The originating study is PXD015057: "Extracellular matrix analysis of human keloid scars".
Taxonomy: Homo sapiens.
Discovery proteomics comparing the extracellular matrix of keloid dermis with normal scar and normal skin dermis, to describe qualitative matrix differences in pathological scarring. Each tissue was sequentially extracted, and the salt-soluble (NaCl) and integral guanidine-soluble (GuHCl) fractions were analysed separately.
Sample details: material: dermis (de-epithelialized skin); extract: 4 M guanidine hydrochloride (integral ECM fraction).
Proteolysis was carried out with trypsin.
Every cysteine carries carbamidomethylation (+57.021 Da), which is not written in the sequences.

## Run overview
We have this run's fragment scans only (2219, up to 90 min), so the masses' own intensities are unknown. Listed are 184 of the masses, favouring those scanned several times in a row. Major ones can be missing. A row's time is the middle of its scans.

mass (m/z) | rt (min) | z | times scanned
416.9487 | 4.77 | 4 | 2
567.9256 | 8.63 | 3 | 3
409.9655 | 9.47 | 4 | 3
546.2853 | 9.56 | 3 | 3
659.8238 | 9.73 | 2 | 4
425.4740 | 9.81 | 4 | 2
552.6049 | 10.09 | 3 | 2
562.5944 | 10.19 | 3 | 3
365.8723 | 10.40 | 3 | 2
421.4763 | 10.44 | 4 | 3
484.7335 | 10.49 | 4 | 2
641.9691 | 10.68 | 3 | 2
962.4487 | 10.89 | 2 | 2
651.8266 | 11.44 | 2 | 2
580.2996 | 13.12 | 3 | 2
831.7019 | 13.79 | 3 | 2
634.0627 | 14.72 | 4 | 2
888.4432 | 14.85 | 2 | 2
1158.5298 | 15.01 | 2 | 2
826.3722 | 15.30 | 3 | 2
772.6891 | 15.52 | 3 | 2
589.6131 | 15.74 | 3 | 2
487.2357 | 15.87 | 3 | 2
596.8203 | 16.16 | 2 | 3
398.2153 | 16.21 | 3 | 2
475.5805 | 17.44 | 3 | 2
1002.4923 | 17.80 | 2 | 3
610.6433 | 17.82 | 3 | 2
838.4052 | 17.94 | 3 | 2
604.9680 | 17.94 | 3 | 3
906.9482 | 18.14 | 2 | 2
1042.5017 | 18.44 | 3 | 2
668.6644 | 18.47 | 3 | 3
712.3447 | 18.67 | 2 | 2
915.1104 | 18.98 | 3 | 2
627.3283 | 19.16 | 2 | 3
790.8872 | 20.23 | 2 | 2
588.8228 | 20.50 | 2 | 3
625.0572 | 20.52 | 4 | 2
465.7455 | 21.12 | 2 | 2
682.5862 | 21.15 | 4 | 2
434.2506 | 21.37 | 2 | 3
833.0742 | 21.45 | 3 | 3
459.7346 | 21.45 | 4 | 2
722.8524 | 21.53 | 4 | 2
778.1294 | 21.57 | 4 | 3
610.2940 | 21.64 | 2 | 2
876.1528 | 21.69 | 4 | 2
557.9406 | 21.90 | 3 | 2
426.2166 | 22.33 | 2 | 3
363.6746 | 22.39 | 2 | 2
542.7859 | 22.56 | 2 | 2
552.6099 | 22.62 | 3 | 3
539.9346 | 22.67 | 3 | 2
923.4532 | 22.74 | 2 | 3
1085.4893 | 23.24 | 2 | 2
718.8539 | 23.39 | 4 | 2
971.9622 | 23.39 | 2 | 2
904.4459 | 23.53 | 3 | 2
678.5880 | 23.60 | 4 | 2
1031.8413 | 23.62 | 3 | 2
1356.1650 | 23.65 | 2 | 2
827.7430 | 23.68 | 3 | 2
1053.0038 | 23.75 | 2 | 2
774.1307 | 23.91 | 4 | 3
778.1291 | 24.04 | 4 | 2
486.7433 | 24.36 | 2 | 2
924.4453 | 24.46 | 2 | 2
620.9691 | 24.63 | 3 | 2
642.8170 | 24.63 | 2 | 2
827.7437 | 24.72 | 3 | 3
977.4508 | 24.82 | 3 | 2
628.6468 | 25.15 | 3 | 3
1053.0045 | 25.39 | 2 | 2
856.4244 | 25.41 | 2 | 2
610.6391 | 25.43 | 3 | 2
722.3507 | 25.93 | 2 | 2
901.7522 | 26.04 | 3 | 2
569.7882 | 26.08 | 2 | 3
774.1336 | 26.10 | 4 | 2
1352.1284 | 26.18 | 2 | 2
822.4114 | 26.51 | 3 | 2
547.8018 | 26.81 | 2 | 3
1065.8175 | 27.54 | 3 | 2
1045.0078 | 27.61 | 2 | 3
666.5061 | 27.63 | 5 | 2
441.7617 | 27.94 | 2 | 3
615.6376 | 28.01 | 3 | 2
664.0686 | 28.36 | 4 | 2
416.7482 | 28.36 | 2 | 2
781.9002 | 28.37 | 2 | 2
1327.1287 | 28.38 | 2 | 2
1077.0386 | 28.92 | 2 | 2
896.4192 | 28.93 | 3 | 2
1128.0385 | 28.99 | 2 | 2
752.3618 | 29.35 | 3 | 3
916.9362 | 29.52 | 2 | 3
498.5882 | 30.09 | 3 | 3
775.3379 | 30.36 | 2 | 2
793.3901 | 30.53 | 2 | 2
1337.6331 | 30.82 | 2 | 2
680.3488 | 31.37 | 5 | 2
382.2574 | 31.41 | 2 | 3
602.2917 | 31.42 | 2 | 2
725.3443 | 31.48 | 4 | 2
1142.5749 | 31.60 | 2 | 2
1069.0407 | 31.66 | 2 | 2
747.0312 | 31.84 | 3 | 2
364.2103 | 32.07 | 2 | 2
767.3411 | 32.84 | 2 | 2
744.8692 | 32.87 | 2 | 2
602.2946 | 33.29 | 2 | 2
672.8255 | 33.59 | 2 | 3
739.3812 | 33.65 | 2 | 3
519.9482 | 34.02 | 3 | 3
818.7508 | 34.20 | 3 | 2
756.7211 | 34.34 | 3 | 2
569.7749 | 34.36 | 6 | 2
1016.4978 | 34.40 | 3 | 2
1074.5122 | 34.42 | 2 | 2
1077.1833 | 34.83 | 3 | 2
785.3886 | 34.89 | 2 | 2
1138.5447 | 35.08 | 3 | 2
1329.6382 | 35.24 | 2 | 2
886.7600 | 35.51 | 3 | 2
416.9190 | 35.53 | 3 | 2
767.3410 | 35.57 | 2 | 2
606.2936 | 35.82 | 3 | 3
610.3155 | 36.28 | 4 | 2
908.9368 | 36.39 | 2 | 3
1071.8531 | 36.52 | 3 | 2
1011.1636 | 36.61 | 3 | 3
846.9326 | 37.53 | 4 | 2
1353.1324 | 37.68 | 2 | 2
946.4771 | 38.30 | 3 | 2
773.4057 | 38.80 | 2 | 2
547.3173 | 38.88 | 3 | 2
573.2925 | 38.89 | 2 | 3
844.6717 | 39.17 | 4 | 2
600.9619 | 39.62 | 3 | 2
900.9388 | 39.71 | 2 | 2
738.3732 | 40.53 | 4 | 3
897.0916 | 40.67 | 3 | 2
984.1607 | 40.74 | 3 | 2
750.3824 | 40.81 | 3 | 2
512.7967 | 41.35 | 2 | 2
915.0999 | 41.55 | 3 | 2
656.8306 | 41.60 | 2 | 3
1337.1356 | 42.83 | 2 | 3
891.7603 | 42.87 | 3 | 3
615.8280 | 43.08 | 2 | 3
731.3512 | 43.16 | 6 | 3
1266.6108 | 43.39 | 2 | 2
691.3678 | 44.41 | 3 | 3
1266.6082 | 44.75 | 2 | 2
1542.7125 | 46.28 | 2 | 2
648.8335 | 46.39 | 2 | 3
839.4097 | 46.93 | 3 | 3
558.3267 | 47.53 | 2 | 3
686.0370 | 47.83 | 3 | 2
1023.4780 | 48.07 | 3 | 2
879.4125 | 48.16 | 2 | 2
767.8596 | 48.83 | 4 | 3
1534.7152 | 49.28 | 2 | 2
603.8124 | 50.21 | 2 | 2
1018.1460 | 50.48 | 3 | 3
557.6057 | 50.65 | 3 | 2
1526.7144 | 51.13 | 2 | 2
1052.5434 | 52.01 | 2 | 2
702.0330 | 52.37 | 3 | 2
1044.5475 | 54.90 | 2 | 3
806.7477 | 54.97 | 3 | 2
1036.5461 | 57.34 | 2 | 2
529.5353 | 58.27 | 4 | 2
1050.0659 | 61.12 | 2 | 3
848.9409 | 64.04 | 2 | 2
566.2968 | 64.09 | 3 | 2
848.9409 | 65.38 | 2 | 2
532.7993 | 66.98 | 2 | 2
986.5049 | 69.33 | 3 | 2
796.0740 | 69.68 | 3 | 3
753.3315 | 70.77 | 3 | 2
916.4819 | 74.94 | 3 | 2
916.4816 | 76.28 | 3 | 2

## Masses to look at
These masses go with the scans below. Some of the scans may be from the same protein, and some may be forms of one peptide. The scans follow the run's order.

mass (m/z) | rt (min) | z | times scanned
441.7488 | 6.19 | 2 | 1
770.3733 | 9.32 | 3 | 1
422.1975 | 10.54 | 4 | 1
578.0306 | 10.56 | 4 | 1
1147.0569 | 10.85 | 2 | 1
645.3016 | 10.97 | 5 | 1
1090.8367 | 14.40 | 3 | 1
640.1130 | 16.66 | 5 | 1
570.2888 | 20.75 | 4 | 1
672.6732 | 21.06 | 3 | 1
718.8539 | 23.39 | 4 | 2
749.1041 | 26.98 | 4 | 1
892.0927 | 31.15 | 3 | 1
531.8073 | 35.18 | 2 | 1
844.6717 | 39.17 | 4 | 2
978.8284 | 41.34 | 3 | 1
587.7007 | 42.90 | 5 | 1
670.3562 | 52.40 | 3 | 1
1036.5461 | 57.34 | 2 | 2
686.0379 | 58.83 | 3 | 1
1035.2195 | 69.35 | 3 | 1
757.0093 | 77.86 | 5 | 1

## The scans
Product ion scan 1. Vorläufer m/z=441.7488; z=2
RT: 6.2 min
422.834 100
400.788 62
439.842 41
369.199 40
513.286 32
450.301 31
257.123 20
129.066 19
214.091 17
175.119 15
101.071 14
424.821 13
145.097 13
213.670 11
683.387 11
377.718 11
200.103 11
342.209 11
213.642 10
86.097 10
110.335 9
Sequences that fit:
  GAAGIKGH[Oxidation]R, 35%
Protein: Collagen alpha-1(III) chain (COL3A1, P02461), if the peptide is right
Interpreted peaks: y1 (175.119) | y4 (513.286) | y6 (683.387) | y7(2+) (377.718) | b2 (129.066) | b3 (200.103) | b4 (257.123) | y7-17(2+) (369.199) | a2 (101.071) | imm. L/I (86.097)

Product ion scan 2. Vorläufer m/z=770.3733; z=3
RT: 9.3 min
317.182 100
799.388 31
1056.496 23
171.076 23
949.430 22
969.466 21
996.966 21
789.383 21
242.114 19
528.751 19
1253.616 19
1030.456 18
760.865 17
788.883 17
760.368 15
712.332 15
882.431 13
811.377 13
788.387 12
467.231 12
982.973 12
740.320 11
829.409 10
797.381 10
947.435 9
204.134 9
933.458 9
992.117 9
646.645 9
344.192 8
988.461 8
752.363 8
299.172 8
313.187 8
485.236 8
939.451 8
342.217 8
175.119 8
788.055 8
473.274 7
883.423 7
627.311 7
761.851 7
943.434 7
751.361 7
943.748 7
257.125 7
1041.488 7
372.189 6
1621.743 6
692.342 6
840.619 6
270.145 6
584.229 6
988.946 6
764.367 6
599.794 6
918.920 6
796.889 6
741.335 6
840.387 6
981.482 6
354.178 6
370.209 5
Sequences that fit:
  GGLGSP[Oxidation]GPKGDKGEP[Oxidation]GGP[Oxidation]GADGVP[Oxidation]GK, 70%
Protein: Collagen alpha-1(III) chain (COL3A1, P02461), if the peptide is right
Interpreted peaks: y2 (204.134) | y3 (317.182) | y5 (473.274) | y9 (829.409) | y12 (1056.496) | y12(2+) (528.751) | y21(2+) (969.466) | y23(2+) (1041.488) | y25(3+) (751.361) | b5 (372.189) | b6 (485.236) | b11 (939.451) | b14 (1253.616) | b14(2+) (627.311) | b18(2+) (797.381) | b21(2+) (918.920) | b22(2+) (947.435) | b23(2+) (996.966) | y3-18 (299.172) | b5-18 (354.178) | b6-18 (467.231) | b23-17(2+) (988.461) | a5 (344.192) | parent-18(3+) (764.367) | int. P[Oxidation]G (171.076) | int. P[Oxidation]GA (242.114) | int. GVP[Oxidation] (270.145)

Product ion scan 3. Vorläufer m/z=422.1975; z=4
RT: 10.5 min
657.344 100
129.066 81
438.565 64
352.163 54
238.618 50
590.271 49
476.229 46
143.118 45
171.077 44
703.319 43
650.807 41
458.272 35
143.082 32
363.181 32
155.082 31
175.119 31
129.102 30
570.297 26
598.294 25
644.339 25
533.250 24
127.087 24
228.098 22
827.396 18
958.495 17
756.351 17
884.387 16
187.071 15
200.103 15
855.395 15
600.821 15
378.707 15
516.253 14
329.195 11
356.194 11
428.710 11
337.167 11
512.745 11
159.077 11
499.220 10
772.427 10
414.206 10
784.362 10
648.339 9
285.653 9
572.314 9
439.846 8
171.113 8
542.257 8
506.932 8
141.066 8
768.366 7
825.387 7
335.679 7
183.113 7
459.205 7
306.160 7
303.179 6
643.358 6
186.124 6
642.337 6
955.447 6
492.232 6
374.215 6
Sequences that fit:
  GAAGEP[Oxidation]GRDGVP[Oxidation]GGP[Oxidation]GMR, 70%
Protein: Collagen alpha-1(III) chain (COL3A1, P02461), if the peptide is right
Interpreted peaks: y1 (175.119) | y2 (306.160) | y3 (363.181) | y4 (476.229) | y4(2+) (238.618) | y5 (533.250) | y6 (590.271) | y7 (703.319) | y7(2+) (352.163) | y13(2+) (650.807) | b2 (129.066) | b3 (200.103) | b10 (884.387) | b11(2+) (492.232) | y4-17 (459.205) | int. P[Oxidation]GG (228.098) | int. P[Oxidation]GRDGV (598.294)

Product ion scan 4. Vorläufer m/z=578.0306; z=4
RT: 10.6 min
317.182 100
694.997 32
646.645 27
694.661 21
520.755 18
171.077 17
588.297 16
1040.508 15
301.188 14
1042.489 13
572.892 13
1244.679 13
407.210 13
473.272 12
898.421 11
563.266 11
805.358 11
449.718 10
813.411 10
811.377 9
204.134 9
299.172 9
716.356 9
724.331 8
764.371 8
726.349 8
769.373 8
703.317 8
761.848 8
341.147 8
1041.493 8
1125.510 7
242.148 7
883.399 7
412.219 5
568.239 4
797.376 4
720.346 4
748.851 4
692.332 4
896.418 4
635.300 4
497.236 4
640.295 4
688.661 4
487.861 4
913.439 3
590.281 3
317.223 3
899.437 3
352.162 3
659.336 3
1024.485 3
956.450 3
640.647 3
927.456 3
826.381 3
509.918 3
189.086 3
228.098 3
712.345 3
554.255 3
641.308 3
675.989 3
Sequences that fit:
  GGLGSP[Oxidation]GP[Oxidation]KGDKGEP[Oxidation]GGPGADGVP[Oxidation]GK, 35%
Protein: Collagen alpha-1(III) chain (COL3A1, P02461), if the peptide is right
Interpreted peaks: y2 (204.134) | y3 (317.182) | y5 (473.272) | y6 (588.297) | y7 (659.336) | y8 (716.356) | y9 (813.411) | y9(2+) (407.210) | y11 (927.456) | y12 (1040.508) | y12(2+) (520.755) | y21(3+) (646.645) | y23(2+) (1041.493) | y23(3+) (694.661) | b14(2+) (635.300) | b16(2+) (720.346) | b17(2+) (748.851) | b18(2+) (797.376) | y3-18 (299.172) | y16-18(2+) (726.349) | int. P[Oxidation]G (171.077) | int. P[Oxidation]GG (228.098) | int. P[Oxidation]K (242.148) | int. PGAD (341.147) | int. P[Oxidation]GP[Oxidation]K (412.219) | int. PGADGV (497.236) | y23(3+) 13C (694.997)

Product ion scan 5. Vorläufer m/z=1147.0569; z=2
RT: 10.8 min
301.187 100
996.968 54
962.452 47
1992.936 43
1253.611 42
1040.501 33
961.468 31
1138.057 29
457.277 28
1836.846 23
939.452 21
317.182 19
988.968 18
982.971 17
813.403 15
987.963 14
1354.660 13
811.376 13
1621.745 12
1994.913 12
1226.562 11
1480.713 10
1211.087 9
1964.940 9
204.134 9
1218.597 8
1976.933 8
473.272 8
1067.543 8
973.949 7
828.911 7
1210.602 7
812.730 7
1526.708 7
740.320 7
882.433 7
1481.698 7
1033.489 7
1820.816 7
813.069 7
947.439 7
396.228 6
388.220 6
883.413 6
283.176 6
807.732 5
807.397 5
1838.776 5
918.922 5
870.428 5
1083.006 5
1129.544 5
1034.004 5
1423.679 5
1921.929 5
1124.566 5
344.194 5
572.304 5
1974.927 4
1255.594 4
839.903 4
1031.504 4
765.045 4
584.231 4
Sequences that fit:
  GGLGSP[Oxidation]GPKGDKGEP[Oxidation]GGP[Oxidation]GADGVPGK, 70%
Protein: Collagen alpha-1(III) chain (COL3A1, P02461), if the peptide is right
Interpreted peaks: y2 (204.134) | y3 (301.187) | y5 (457.277) | y6 (572.304) | y9 (813.403) | y10 (870.428) | y12 (1040.501) | y14 (1226.562) | y15 (1354.660) | y17 (1526.708) | y21 (1921.929) | y21(2+) (961.468) | y23(2+) (1033.489) | b11 (939.452) | b12 (1067.543) | b13 (1124.566) | b14 (1253.611) | b16 (1423.679) | b17 (1480.713) | b21 (1836.846) | b21(2+) (918.922) | b22(2+) (947.439) | b23 (1992.936) | b23(2+) (996.968) | y3-18 (283.176) | b10-17 (807.397) | b23-18 (1974.927) | b23-18(2+) (987.963) | a23 (1964.940) | parent-18(2+) (1138.057)

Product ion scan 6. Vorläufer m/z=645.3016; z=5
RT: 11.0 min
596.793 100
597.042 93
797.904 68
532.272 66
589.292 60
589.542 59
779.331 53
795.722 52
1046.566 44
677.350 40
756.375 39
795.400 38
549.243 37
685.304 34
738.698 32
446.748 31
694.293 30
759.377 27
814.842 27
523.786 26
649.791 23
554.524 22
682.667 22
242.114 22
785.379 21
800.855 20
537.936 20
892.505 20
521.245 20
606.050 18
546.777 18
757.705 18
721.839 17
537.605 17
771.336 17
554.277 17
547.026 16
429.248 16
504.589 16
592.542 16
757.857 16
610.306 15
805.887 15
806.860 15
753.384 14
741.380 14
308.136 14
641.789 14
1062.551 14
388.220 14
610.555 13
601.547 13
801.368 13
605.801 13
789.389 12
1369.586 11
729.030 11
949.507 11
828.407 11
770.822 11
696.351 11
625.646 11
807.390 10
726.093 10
Sequences that fit:
  DGSP[Oxidation]GGKGDRGENGSP[Oxidation]GAP[Oxidation]GAP[Oxidation]GHPGPP[Oxidation]GPVGPAGK, 30%
Protein: Collagen alpha-1(III) chain (COL3A1, P02461), if the peptide is right
Interpreted peaks: y5 (429.248) | y10(2+) (446.748) | y11 (949.507) | y12 (1046.566) | y12(2+) (523.786) | y15(2+) (677.350) | y17(2+) (741.380) | y18(2+) (797.904) | y18(3+) (532.272) | b15(2+) (694.293) | b17(2+) (779.331) | b18(2+) (814.842) | y18-17(2+) (789.389) | b15-18 (1369.586) | b17-17(2+) (770.822) | int. P[Oxidation]GA (242.114) | int. P[Oxidation]GH (308.136) | int. P[Oxidation]GAP[Oxidation]GH (549.243)

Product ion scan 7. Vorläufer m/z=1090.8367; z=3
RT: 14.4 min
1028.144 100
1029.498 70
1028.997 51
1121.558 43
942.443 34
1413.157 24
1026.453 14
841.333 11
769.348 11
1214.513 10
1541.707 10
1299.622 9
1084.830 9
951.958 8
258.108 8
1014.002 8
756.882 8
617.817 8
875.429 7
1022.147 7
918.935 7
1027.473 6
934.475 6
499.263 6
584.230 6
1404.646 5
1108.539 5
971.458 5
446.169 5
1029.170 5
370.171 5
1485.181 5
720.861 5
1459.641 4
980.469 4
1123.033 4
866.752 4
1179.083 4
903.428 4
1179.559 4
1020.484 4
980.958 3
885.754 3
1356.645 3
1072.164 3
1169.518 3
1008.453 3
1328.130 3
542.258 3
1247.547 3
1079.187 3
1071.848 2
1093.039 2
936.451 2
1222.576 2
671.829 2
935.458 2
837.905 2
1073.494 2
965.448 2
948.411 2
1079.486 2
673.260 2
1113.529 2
Sequences that fit:
  GMP[Oxidation]GSP[Oxidation]GGPGSDGKPGPP[Oxidation]GSQGESGRPGPP[Oxidation]GPSGPR, 20%
  GMP[Oxidation]GSP[Oxidation]GGPGSDGKPGPP[Oxidation]GSQGESGRP[Oxidation]GPPGPSGPR, 20%
These differ only in where the modification sits.
Protein: Collagen alpha-1(III) chain (COL3A1, P02461), if the peptide is right
Interpreted peaks (first sequence): y10 (934.475) | y13(2+) (617.817) | y19(2+) (903.428) | y20(2+) (951.958) | y21(2+) (980.469) | y22(2+) (1028.997) | y23(2+) (1093.039) | y24(2+) (1121.558) | y25(2+) (1179.083) | y26(2+) (1222.576) | y28(2+) (1299.622) | y29(2+) (1328.130) | y30(2+) (1356.645) | y31(2+) (1413.157) | y33(2+) (1485.181) | y34(2+) (1541.707) | y34(3+) (1028.144) | b5 (446.169) | b8 (673.260) | b14 (1214.513) | y18-18(2+) (837.905) | y21-18(2+) (971.458) | y22-17(2+) (1020.484) | y31-17(2+) (1404.646) | parent-18(3+) (1084.830) | int. P[Oxidation]GS (258.108) | int. PGSDGK (542.258) | y22(2+) 13C (1029.498)

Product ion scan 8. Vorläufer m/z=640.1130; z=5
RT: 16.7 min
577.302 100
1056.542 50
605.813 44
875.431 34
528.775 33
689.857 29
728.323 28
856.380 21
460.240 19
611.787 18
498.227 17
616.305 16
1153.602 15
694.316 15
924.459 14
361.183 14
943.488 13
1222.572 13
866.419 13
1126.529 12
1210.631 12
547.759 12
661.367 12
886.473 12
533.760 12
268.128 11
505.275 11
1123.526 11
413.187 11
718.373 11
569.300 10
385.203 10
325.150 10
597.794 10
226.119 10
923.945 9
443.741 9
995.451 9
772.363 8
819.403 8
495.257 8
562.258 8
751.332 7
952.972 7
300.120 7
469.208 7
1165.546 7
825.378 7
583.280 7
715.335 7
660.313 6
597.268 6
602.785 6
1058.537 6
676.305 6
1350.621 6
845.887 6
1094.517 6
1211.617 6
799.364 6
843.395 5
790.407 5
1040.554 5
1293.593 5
Sequences that fit: no peptide assigned

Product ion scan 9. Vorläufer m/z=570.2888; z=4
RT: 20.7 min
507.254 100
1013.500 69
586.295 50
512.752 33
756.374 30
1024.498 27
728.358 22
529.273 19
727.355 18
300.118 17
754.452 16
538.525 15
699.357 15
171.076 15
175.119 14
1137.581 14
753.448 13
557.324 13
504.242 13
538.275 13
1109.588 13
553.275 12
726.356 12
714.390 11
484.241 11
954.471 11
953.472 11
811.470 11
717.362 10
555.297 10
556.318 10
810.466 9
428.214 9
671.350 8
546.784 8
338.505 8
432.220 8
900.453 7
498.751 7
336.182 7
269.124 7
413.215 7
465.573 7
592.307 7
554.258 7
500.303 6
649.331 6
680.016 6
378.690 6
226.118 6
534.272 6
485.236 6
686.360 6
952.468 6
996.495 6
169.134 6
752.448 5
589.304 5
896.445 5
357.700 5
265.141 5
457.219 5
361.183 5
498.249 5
Sequences that fit:
  GAP[Oxidation]GFRGPAGPNGIP[Oxidation]GEKGPAGER, 65%
  GAPGFRGP[Oxidation]AGPNGIP[Oxidation]GEKGPAGER, 10%
These differ only in where the modification sits.
Protein: Collagen alpha-1(III) chain (COL3A1, P02461), if the peptide is right
Interpreted peaks (first sequence): y1 (175.119) | y3 (361.183) | y4 (432.220) | y5 (529.273) | y5(2+) (265.141) | y6 (586.295) | y7 (714.390) | y7(2+) (357.700) | y9 (900.453) | y10 (1013.500) | y10(2+) (507.254) | y10(3+) (338.505) | y12(2+) (592.307) | y13(2+) (649.331) | y14(3+) (465.573) | y22(3+) (717.362) | y22(4+) (538.275) | b8 (756.374) | b8(2+) (378.690) | y8-18(2+) (413.215) | y10-18(2+) (498.249) | int. P[Oxidation]G (171.076) | int. GPA (226.118) | int. GPN (269.124) | int. P[Oxidation]GE (300.118) | int. P[Oxidation]GEK (428.214) | int. P[Oxidation]GEKG (485.236) | y22(4+) 13C (538.525)

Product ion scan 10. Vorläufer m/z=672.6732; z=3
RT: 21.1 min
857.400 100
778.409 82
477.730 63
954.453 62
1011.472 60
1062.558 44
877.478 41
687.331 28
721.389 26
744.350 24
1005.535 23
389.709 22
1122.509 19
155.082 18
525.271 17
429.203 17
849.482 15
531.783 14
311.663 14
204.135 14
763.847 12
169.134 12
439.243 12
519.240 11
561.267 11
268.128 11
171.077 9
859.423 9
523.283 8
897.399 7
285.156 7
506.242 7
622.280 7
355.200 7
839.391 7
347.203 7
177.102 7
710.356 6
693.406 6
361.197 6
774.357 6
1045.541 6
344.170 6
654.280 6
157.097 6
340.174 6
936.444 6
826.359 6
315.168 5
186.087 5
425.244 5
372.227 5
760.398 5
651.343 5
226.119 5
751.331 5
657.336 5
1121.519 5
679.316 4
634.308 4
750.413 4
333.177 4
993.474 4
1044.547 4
Sequences that fit: unidentified

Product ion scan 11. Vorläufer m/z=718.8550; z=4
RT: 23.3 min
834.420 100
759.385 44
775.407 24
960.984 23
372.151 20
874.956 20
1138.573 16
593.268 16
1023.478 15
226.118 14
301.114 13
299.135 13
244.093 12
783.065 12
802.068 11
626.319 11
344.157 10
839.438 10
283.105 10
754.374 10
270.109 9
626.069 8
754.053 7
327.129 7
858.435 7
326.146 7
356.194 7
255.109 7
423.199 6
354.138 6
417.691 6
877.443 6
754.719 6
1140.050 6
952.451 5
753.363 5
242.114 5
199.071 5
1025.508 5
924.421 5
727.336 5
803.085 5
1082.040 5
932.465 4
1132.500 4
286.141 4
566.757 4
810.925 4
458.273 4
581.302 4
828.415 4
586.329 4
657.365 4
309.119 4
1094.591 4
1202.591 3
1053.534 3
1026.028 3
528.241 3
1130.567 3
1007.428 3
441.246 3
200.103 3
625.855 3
Sequences that fit:
  GDAGAPGAP[Oxidation]GGKGDAGAP[Oxidation]GERGPP[Oxidation]GLAGAP[Oxidation]GLR, 65%
Protein: Collagen alpha-1(III) chain (COL3A1, P02461), if the peptide is right
Interpreted peaks: y4 (458.273) | y6 (586.329) | y7 (657.365) | y12 (1094.591) | y13(2+) (625.855) | y16(2+) (775.407) | y17(2+) (810.925) | y18(2+) (839.438) | y19(2+) (874.956) | y20(2+) (932.465) | y21(2+) (960.984) | y23(2+) (1053.534) | y24(2+) (1082.040) | y25(2+) (1138.573) | y25(3+) (759.385) | y26(3+) (783.065) | y27(2+) (1202.591) | y27(3+) (802.068) | y28(3+) (834.420) | b3 (244.093) | b4 (301.114) | b5 (372.151) | b12 (952.451) | b24(2+) (1023.478) | y4-17 (441.246) | b4-18 (283.105) | b5-18 (354.138) | a5 (344.157) | int. AGA (200.103) | int. GAP (226.118) | int. GAP[Oxidation] (242.114) | int. GAP[Oxidation]G (299.135) | int. P[Oxidation]GGK (356.194) | int. P[Oxidation]GGKGD (528.241)

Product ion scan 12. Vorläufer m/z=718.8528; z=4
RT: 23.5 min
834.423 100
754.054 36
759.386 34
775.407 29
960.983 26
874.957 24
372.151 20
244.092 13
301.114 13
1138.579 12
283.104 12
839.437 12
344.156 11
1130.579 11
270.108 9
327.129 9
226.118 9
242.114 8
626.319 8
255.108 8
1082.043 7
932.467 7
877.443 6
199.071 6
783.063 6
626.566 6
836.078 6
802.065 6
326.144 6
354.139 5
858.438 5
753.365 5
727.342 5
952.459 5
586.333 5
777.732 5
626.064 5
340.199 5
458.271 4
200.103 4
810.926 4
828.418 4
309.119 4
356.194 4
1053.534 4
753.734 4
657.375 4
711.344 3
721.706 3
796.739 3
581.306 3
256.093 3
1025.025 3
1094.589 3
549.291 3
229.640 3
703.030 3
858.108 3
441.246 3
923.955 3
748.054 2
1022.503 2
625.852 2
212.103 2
Sequences that fit:
  GDAGAPGAP[Oxidation]GGKGDAGAP[Oxidation]GERGPP[Oxidation]GLAGAP[Oxidation]GLR, 40%
  GDAGAP[Oxidation]GAPGGKGDAGAP[Oxidation]GERGPP[Oxidation]GLAGAP[Oxidation]GLR, 30%
These differ only in where the modification sits.
Protein: Collagen alpha-1(III) chain (COL3A1, P02461), if the peptide is right
Interpreted peaks (first sequence): y4 (458.271) | y4(2+) (229.640) | y6 (586.333) | y7 (657.375) | y12 (1094.589) | y13(2+) (625.852) | y16(2+) (775.407) | y17(2+) (810.926) | y18(2+) (839.437) | y19(2+) (874.957) | y20(2+) (932.467) | y21(2+) (960.983) | y22(2+) (1025.025) | y23(2+) (1053.534) | y24(2+) (1082.043) | y24(3+) (721.706) | y25(2+) (1138.579) | y25(3+) (759.386) | y26(3+) (783.063) | y27(3+) (802.065) | y28(3+) (834.423) | y29(3+) (858.108) | b3 (244.092) | b4 (301.114) | b5 (372.151) | b12 (952.459) | y4-17 (441.246) | y20-17(2+) (923.955) | b4-18 (283.104) | b5-18 (354.139) | a5 (344.156) | int. AGA (200.103) | int. GAP (226.118) | int. GAP[Oxidation] (242.114) | int. P[Oxidation]GGK (356.194) | y29(3+) 13C (858.438)

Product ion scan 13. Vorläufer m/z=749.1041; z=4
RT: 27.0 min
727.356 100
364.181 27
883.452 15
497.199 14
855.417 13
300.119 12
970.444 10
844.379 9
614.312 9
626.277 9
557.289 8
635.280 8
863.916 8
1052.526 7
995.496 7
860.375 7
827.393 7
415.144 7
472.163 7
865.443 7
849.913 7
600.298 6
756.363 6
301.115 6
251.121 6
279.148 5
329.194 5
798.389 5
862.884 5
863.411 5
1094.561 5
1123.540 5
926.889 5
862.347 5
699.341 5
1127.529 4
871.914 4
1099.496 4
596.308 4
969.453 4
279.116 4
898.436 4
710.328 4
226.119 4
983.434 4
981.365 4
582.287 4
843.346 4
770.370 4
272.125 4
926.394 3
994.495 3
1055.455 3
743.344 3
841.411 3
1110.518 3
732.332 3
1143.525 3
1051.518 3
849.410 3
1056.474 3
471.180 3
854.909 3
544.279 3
Sequences that fit: no reliable match

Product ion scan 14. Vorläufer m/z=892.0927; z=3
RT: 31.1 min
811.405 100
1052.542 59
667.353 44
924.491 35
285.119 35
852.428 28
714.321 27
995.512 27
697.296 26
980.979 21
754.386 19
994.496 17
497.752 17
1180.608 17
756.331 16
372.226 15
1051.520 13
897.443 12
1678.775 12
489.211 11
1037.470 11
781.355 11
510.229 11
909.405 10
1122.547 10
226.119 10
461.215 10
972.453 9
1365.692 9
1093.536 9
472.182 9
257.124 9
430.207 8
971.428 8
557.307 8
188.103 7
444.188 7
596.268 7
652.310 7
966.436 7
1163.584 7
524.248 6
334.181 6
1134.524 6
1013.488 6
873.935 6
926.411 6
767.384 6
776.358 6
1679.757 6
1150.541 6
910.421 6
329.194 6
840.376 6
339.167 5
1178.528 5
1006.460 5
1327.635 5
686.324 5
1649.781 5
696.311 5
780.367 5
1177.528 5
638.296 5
Sequences that fit:
  GFP[Oxidation]GNPGAP[Oxidation]GSP[Oxidation]GPAGQQGAIGSP[Oxidation]GPAGPR, 35%
Protein: Collagen alpha-1(III) chain (COL3A1, P02461), if the peptide is right
Interpreted peaks: y3 (329.194) | y7 (667.353) | y7(2+) (334.181) | y8 (754.386) | y9 (811.405) | y10 (924.491) | y12 (1052.542) | y13 (1180.608) | y15 (1365.692) | y19(2+) (852.428) | y22(2+) (980.979) | y25(2+) (1093.536) | b5 (489.211) | b8 (714.321) | b11 (971.428) | b19 (1679.757) | y13-17 (1163.584) | b5-17 (472.182) | b8-18 (696.311) | b8-17 (697.296) | a5 (461.215) | a8 (686.324) | int. PGA (226.119) | int. QQ (257.124) | int. P[Oxidation]GN (285.119) | int. PGAP[Oxidation] (339.167) | int. P[Oxidation]GNPGA (510.229) | int. P[Oxidation]GPAGQ (524.248)

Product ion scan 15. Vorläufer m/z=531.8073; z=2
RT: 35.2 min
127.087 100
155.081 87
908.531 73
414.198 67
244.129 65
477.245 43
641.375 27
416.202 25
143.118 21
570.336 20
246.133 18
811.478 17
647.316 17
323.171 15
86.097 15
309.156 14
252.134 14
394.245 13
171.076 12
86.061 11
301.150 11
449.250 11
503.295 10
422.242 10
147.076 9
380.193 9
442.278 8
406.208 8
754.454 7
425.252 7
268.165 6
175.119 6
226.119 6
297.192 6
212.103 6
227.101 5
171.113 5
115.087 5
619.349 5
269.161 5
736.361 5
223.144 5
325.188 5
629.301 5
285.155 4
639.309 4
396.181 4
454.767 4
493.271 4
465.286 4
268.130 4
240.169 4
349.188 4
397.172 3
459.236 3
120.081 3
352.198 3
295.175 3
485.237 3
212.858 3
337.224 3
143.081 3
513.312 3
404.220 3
Sequences that fit:
  GPPGLAGAPGLR, 99%
Protein: Collagen alpha-1(III) chain (COL3A1, P02461)
Interpreted peaks: y1 (175.119) | y4 (442.278) | y5 (513.312) | y6 (570.336) | y7 (641.375) | y8 (754.454) | y9 (811.478) | y10 (908.531) | y10(2+) (454.767) | y11(2+) (503.295) | b2 (155.081) | b3 (252.134) | b4 (309.156) | b5 (422.242) | y4-17 (425.252) | a2 (127.087) | a5 (394.245) | int. GL-28 (143.118) | int. GL (171.113) | int. GAP (226.119) | int. PGL (268.165) | imm. L/I (86.097)

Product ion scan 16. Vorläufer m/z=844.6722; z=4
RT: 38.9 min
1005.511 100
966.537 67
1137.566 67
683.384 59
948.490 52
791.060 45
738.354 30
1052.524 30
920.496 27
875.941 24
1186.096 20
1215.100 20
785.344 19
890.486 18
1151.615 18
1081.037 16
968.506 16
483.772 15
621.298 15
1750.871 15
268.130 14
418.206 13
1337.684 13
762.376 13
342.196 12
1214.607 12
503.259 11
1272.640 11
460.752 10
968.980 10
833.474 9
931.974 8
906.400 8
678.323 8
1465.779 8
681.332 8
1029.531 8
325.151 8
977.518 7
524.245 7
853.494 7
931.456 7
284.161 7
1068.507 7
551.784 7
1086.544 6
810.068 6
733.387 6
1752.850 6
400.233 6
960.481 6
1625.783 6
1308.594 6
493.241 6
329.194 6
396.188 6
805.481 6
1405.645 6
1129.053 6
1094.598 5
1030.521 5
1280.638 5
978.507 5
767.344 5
Sequences that fit:
  DGPRGPTGPIGPP[Oxidation]GPAGQP[Oxidation]GDKGEGGAP[Oxidation]GLP[Oxidation]GIAGPR, 75%
Protein: Collagen alpha-1(III) chain (COL3A1, P02461), if the peptide is right
Interpreted peaks: y3 (329.194) | y4 (400.233) | y7 (683.384) | y7(2+) (342.196) | y9 (853.494) | y10 (966.537) | y10(2+) (483.772) | y12 (1094.598) | y13 (1151.615) | y15 (1337.684) | y16 (1465.779) | y16(2+) (733.387) | y19 (1750.871) | y19(2+) (875.941) | y23(2+) (1052.524) | y24(2+) (1081.037) | y25(2+) (1137.566) | y26(2+) (1186.096) | y26(3+) (791.060) | y27(2+) (1214.607) | y27(3+) (810.068) | b7 (681.332) | b8 (738.354) | b9(2+) (418.206) | b10 (948.490) | b11 (1005.511) | b11(2+) (503.259) | b12(2+) (551.784) | b14 (1272.640) | y25-17(2+) (1129.053) | b10-17 (931.456) | a10 (920.496) | a11 (977.518) | int. GPP[Oxidation] (268.130) | int. P[Oxidation]GL (284.161) | int. GPP[Oxidation]G (325.151) | int. P[Oxidation]GPAG (396.188) | int. PP[Oxidation]GPAG (493.241) | int. P[Oxidation]GPAGQ (524.245) | y27(2+) 13C (1215.100)

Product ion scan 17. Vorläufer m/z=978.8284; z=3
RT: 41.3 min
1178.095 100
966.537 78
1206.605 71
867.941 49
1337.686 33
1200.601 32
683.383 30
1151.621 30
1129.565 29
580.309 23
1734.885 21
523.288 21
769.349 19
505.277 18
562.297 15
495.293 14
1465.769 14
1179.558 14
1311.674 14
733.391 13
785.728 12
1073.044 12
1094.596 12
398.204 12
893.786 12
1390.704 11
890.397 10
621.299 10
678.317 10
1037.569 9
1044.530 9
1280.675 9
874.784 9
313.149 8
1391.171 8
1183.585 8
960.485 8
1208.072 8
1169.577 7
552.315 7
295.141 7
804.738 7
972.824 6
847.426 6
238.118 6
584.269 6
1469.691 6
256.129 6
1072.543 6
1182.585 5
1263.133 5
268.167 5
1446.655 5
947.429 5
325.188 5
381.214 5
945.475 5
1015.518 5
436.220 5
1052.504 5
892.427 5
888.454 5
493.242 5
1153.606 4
Sequences that fit:
  GPTGPIGPP[Oxidation]GPAGQPGDKGEGGAP[Oxidation]GLP[Oxidation]GIAGPR, 70%
Protein: Collagen alpha-1(III) chain (COL3A1, P02461), if the peptide is right
Interpreted peaks: y7 (683.383) | y10 (966.537) | y11 (1037.569) | y12 (1094.596) | y13 (1151.621) | y14 (1280.675) | y15 (1337.686) | y16 (1465.769) | y16(2+) (733.391) | y19 (1734.885) | y19(2+) (867.941) | y21(2+) (960.485) | y23(2+) (1044.530) | y24(2+) (1073.044) | y25(2+) (1129.565) | y26(2+) (1178.095) | y27(2+) (1206.605) | y28(2+) (1263.133) | y29(2+) (1311.674) | y30(3+) (893.786) | y31(2+) (1390.704) | b3 (256.129) | b4 (313.149) | b6 (523.288) | b7 (580.309) | b10 (847.426) | b12 (1015.518) | b13 (1072.543) | b14 (1200.601) | b17 (1469.691) | b20(2+) (892.427) | y26-17(2+) (1169.577) | b3-18 (238.118) | b4-18 (295.141) | b6-18 (505.277) | b7-18 (562.297) | b14-18 (1182.585) | b14-17 (1183.585) | a6 (495.293) | a7 (552.315) | parent-18(3+) (972.824) | int. GPI (268.167) | int. GPIG (325.188) | int. IGPP[Oxidation] (381.214) | int. PGDK (398.204) | int. PP[Oxidation]GPA (436.220) | int. PP[Oxidation]GPAG (493.242) | int. PGDKGE (584.269)

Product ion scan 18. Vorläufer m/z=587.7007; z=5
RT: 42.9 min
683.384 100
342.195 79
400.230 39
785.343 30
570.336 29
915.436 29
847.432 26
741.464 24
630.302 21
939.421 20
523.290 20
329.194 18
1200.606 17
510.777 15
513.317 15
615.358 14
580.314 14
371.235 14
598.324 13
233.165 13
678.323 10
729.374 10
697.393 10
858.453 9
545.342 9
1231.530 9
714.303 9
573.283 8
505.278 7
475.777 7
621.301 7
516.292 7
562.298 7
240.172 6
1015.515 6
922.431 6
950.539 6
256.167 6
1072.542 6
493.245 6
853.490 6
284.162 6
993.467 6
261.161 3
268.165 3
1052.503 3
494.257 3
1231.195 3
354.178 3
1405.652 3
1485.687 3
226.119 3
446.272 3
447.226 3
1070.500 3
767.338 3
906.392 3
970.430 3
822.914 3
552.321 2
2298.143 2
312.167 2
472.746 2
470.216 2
Sequences that fit:
  GPTGPIGPP[Oxidation]GPAGQP[Oxidation]GDKGEGGAPGLP[Oxidation]GIAGPR, 35%
Protein: Collagen alpha-1(III) chain (COL3A1, P02461), if the peptide is right
Interpreted peaks: y3 (329.194) | y4 (400.230) | y5 (513.317) | y6 (570.336) | y7 (683.384) | y7(2+) (342.195) | y9 (853.490) | y10 (950.539) | y10(2+) (475.777) | b6 (523.290) | b7 (580.314) | b10 (847.432) | b12 (1015.515) | b13 (1072.542) | b14 (1200.606) | b17 (1485.687) | y3-17 (312.167) | b6-18 (505.278) | b7-18 (562.298) | int. GPA (226.119) | int. GPI (268.165) | int. GLP[Oxidation] (284.162) | int. PAGQ (354.178) | int. PP[Oxidation]GPAG (493.245)

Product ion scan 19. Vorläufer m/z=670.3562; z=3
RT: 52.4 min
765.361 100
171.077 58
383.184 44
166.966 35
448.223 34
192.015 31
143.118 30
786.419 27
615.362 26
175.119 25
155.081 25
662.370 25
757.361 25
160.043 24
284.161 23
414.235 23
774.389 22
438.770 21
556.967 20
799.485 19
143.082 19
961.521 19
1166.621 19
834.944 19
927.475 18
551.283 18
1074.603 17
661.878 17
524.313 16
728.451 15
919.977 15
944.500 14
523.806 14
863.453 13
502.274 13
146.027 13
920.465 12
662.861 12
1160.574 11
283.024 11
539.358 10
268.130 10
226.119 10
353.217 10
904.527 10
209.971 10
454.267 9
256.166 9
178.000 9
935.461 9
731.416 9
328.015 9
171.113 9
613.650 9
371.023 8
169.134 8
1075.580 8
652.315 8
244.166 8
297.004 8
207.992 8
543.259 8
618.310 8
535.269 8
Sequences that fit:
  GLP[Oxidation]GPP[Oxidation]GIKGPAGIP[Oxidation]GFP[Oxidation]GMK, 80%
  GLP[Oxidation]GPP[Oxidation]GIKGPAGIP[Oxidation]GFPGM[Oxidation]K, 10%
These differ only in where the modification sits.
Protein: Collagen alpha-1(III) chain (COL3A1, P02461)
Interpreted peaks (first sequence): y4 (448.223) | y6 (652.315) | y7 (765.361) | y7(2+) (383.184) | y9 (935.461) | y12 (1160.574) | y16(2+) (786.419) | y17(2+) (834.944) | y18(2+) (863.453) | y19(2+) (919.977) | y19(3+) (613.650) | b2 (171.113) | b3 (284.161) | b6 (551.283) | b12 (1074.603) | a2 (143.118) | a3 (256.166) | int. GPA (226.119) | int. P[Oxidation]GP (268.130)

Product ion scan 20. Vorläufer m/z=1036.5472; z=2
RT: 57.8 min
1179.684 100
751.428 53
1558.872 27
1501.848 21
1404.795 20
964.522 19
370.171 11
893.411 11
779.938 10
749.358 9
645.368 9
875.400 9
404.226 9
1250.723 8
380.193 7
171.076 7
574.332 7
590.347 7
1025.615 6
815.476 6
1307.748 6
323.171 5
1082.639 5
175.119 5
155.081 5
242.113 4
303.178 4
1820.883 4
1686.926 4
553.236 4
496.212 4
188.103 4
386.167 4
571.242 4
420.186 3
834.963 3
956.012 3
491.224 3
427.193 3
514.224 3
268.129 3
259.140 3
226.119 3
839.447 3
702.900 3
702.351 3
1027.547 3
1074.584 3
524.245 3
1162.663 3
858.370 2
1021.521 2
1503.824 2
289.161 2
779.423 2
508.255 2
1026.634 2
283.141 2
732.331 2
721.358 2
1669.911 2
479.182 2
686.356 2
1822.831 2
Sequences that fit:
  GSP[Oxidation]GAQGPPGAPGPLGIAGITGAR, 60%
Protein: Collagen alpha-1(III) chain (COL3A1, P02461), if the peptide is right
Interpreted peaks: y1 (175.119) | y3 (303.178) | y4 (404.226) | y6 (574.332) | y7 (645.368) | y9 (815.476) | y11 (1025.615) | y12 (1082.639) | y13 (1179.684) | y13(2+) (590.347) | y14 (1250.723) | y15 (1307.748) | y16 (1404.795) | y16(2+) (702.900) | y17 (1501.848) | y17(2+) (751.428) | y18 (1558.872) | y18(2+) (779.938) | y19 (1686.926) | y22(2+) (964.522) | b5 (386.167) | b6 (514.224) | b7 (571.242) | b11 (893.411) | y13-17 (1162.663) | y19-17 (1669.911) | y19-18(2+) (834.963) | y22-17(2+) (956.012) | b6-18 (496.212) | b7-18 (553.236) | b11-18 (875.400) | parent-18(2+) (1027.547) | int. GP (155.081) | int. P[Oxidation]G (171.076) | int. PGA (226.119) | int. P[Oxidation]GA (242.113) | int. QGP (283.141) | int. PPGA (323.171) | int. P[Oxidation]GAQ (370.171) | int. QGPP (380.193) | int. P[Oxidation]GAQG (427.193) | int. P[Oxidation]GAQGP (524.245)

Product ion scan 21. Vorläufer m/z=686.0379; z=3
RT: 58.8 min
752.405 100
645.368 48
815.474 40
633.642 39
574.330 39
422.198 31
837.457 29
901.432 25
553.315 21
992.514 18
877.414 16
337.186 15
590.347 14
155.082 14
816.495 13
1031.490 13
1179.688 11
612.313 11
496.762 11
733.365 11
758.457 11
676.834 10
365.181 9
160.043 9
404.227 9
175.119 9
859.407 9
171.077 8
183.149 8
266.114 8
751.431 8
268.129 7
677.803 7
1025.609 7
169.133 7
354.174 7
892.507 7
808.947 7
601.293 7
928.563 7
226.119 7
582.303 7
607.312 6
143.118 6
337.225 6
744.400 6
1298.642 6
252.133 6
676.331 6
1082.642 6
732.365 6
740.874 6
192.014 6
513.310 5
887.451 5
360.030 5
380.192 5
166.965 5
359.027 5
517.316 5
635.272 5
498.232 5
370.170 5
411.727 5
Sequences that fit:
  GSPGAQGPPGAPGPLGIAGITGAR, 99%
Protein: Collagen alpha-1(III) chain (COL3A1, P02461)
Interpreted peaks: y1 (175.119) | y4 (404.227) | y5 (517.316) | y6 (574.330) | y7 (645.368) | y8 (758.457) | y9 (815.474) | y10 (928.563) | y11 (1025.609) | y11(2+) (513.310) | y12 (1082.642) | y13 (1179.688) | y13(2+) (590.347) | y17(2+) (751.431) | b5 (370.170) | b6 (498.232) | b11 (877.414) | b13 (1031.490) | b16 (1298.642) | b8-17 (635.272) | b11-18 (859.407) | int. PGA (226.119) | int. GPP (252.133) | int. QGPP (380.192)

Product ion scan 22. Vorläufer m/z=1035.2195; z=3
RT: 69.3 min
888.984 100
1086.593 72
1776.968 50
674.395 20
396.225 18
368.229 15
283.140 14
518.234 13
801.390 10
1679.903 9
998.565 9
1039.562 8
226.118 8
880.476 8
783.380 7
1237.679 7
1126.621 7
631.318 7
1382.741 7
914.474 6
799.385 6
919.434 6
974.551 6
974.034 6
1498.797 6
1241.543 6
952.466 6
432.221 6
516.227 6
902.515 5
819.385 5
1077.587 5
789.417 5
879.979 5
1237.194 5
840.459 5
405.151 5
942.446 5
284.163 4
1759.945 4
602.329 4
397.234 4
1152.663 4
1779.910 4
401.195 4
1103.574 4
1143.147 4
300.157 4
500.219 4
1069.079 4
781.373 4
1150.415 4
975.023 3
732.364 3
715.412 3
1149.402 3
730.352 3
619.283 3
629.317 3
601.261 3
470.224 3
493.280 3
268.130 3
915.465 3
Sequences that fit:
  IADTN[Deamidated]ITSIPQGLPPSLTELHLDGNKISR via the M+2 peak, 90%
Protein: Decorin (DCN, P07585)
Interpreted peaks: y6 (674.395) | y7 (789.417) | y8 (902.515) | y9 (1039.562) | y10 (1152.663) | y12 (1382.741) | y15 (1679.903) | y15(2+) (840.459) | y16 (1776.968) | y16(2+) (888.984) | y18(2+) (974.034) | y20(2+) (1086.593) | y21(2+) (1143.147) | y23(2+) (1237.194) | b3 (300.157) | b4 (401.195) | b5 (516.227) | b6 (629.317) | b7 (730.352) | y16-17 (1759.945) | y16-18(2+) (879.979) | y16-17(2+) (880.476) | y20-18(2+) (1077.587) | b8-18 (799.385) | int. PQ (226.118) | int. PQG (283.140) | int. IPQG (396.225) | int. ELHL (493.280)

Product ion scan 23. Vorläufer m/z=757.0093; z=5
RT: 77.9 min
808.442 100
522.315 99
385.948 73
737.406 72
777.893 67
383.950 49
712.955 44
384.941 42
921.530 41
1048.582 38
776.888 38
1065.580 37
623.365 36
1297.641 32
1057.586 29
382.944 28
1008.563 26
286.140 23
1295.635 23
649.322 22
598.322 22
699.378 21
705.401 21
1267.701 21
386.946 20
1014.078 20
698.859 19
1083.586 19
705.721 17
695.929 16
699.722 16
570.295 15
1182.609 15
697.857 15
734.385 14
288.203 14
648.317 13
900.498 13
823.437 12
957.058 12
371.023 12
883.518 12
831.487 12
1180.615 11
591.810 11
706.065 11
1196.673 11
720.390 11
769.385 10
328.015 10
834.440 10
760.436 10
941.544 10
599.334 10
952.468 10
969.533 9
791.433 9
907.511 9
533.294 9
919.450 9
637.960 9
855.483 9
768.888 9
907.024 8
Sequences that fit:
  VDAASLKGLNNLAKLGLSFNSISAVDN[Deamidated]GSLANTPHLR via the M+2 peak, 90%
Protein: Decorin (DCN, P07585)
Interpreted peaks: y2 (288.203) | y4 (522.315) | y5 (623.365) | y6 (737.406) | y7 (808.442) | y8 (921.530) | y9 (1008.563) | y10 (1065.580) | y10(2+) (533.294) | y11 (1180.615) | y12 (1295.635) | y12(2+) (648.317) | y13(2+) (697.857) | y15(2+) (776.888) | b3 (286.140) | b9 (855.483) | b10 (969.533) | b11 (1083.586) | b12 (1196.673) | b13 (1267.701) | b18(2+) (883.518) | b19(2+) (957.058) | b20(2+) (1014.078) | b21(2+) (1057.586) | b21(3+) (705.401) | y6-17 (720.390) | b17-17(2+) (831.487) | b21-18(2+) (1048.582) | a10 (941.544)

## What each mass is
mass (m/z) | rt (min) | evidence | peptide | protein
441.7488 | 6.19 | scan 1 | GAAGIKGH[Oxidation]R (only a guess) | COL3A1, if the peptide is right
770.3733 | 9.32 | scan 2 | GGLGSP[Oxidation]GPKGDKGEP[Oxidation]GGP[Oxidation]GADGVP[Oxidation]GK (uncertain) | COL3A1, if the peptide is right
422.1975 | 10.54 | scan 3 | GAAGEP[Oxidation]GRDGVP[Oxidation]GGP[Oxidation]GMR (uncertain) | COL3A1, if the peptide is right
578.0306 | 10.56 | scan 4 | GGLGSP[Oxidation]GP[Oxidation]KGDKGEP[Oxidation]GGPGADGVP[Oxidation]GK (only a guess) | COL3A1, if the peptide is right
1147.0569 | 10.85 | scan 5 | GGLGSP[Oxidation]GPKGDKGEP[Oxidation]GGP[Oxidation]GADGVPGK (uncertain) | COL3A1, if the peptide is right
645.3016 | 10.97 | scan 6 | DGSP[Oxidation]GGKGDRGENGSP[Oxidation]GAP[Oxidation]GAP[Oxidation]GHPGPP[Oxidation]GPVGPAGK (only a guess) | COL3A1, if the peptide is right
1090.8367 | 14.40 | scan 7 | GMP[Oxidation]GSP[Oxidation]GGPGSDGKPGPP[Oxidation]GSQGESGRPGPP[Oxidation]GPSGPR (only a guess) | COL3A1, if the peptide is right
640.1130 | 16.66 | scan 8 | unassigned | -
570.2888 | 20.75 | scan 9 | GAP[Oxidation]GFRGPAGPNGIP[Oxidation]GEKGPAGER (uncertain) | COL3A1, if the peptide is right
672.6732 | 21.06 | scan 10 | unassigned | -
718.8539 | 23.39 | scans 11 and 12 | GDAGAPGAP[Oxidation]GGKGDAGAP[Oxidation]GERGPP[Oxidation]GLAGAP[Oxidation]GLR (uncertain) | COL3A1, if the peptide is right
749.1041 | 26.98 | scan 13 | unassigned | -
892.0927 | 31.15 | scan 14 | GFP[Oxidation]GNPGAP[Oxidation]GSP[Oxidation]GPAGQQGAIGSP[Oxidation]GPAGPR (only a guess) | COL3A1, if the peptide is right
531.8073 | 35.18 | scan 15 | GPPGLAGAPGLR | COL3A1
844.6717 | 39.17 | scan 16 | DGPRGPTGPIGPP[Oxidation]GPAGQP[Oxidation]GDKGEGGAP[Oxidation]GLP[Oxidation]GIAGPR (uncertain) | COL3A1, if the peptide is right
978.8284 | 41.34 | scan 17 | GPTGPIGPP[Oxidation]GPAGQPGDKGEGGAP[Oxidation]GLP[Oxidation]GIAGPR (uncertain) | COL3A1, if the peptide is right
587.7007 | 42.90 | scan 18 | GPTGPIGPP[Oxidation]GPAGQP[Oxidation]GDKGEGGAPGLP[Oxidation]GIAGPR (only a guess) | COL3A1, if the peptide is right
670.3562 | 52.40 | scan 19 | GLP[Oxidation]GPP[Oxidation]GIKGPAGIP[Oxidation]GFP[Oxidation]GMK (site uncertain) | COL3A1
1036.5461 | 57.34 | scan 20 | GSP[Oxidation]GAQGPPGAPGPLGIAGITGAR (uncertain) | COL3A1, if the peptide is right
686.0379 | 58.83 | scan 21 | GSPGAQGPPGAPGPLGIAGITGAR | COL3A1
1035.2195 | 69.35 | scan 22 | IADTN[Deamidated]ITSIPQGLPPSLTELHLDGNKISR via the M+2 peak | DCN
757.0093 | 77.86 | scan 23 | VDAASLKGLNNLAKLGLSFNSISAVDN[Deamidated]GSLANTPHLR via the M+2 peak | DCN

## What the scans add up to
- Scans 15, 19 and 21: 3 peptides of Collagen alpha-1(III) chain (COL3A1, P02461). These scans cover residues 243-263, 684-695 and 933-956 of its 1466 residues. Scans 1, 2, 3, 4, 5, 6, 7, 9, 11, 12, 14, 16, 17, 18 and 20 may belong here too.
- Scans 22 and 23: 2 peptides of Decorin (DCN, P07585). These scans cover residues 207-272 of its 359 residues.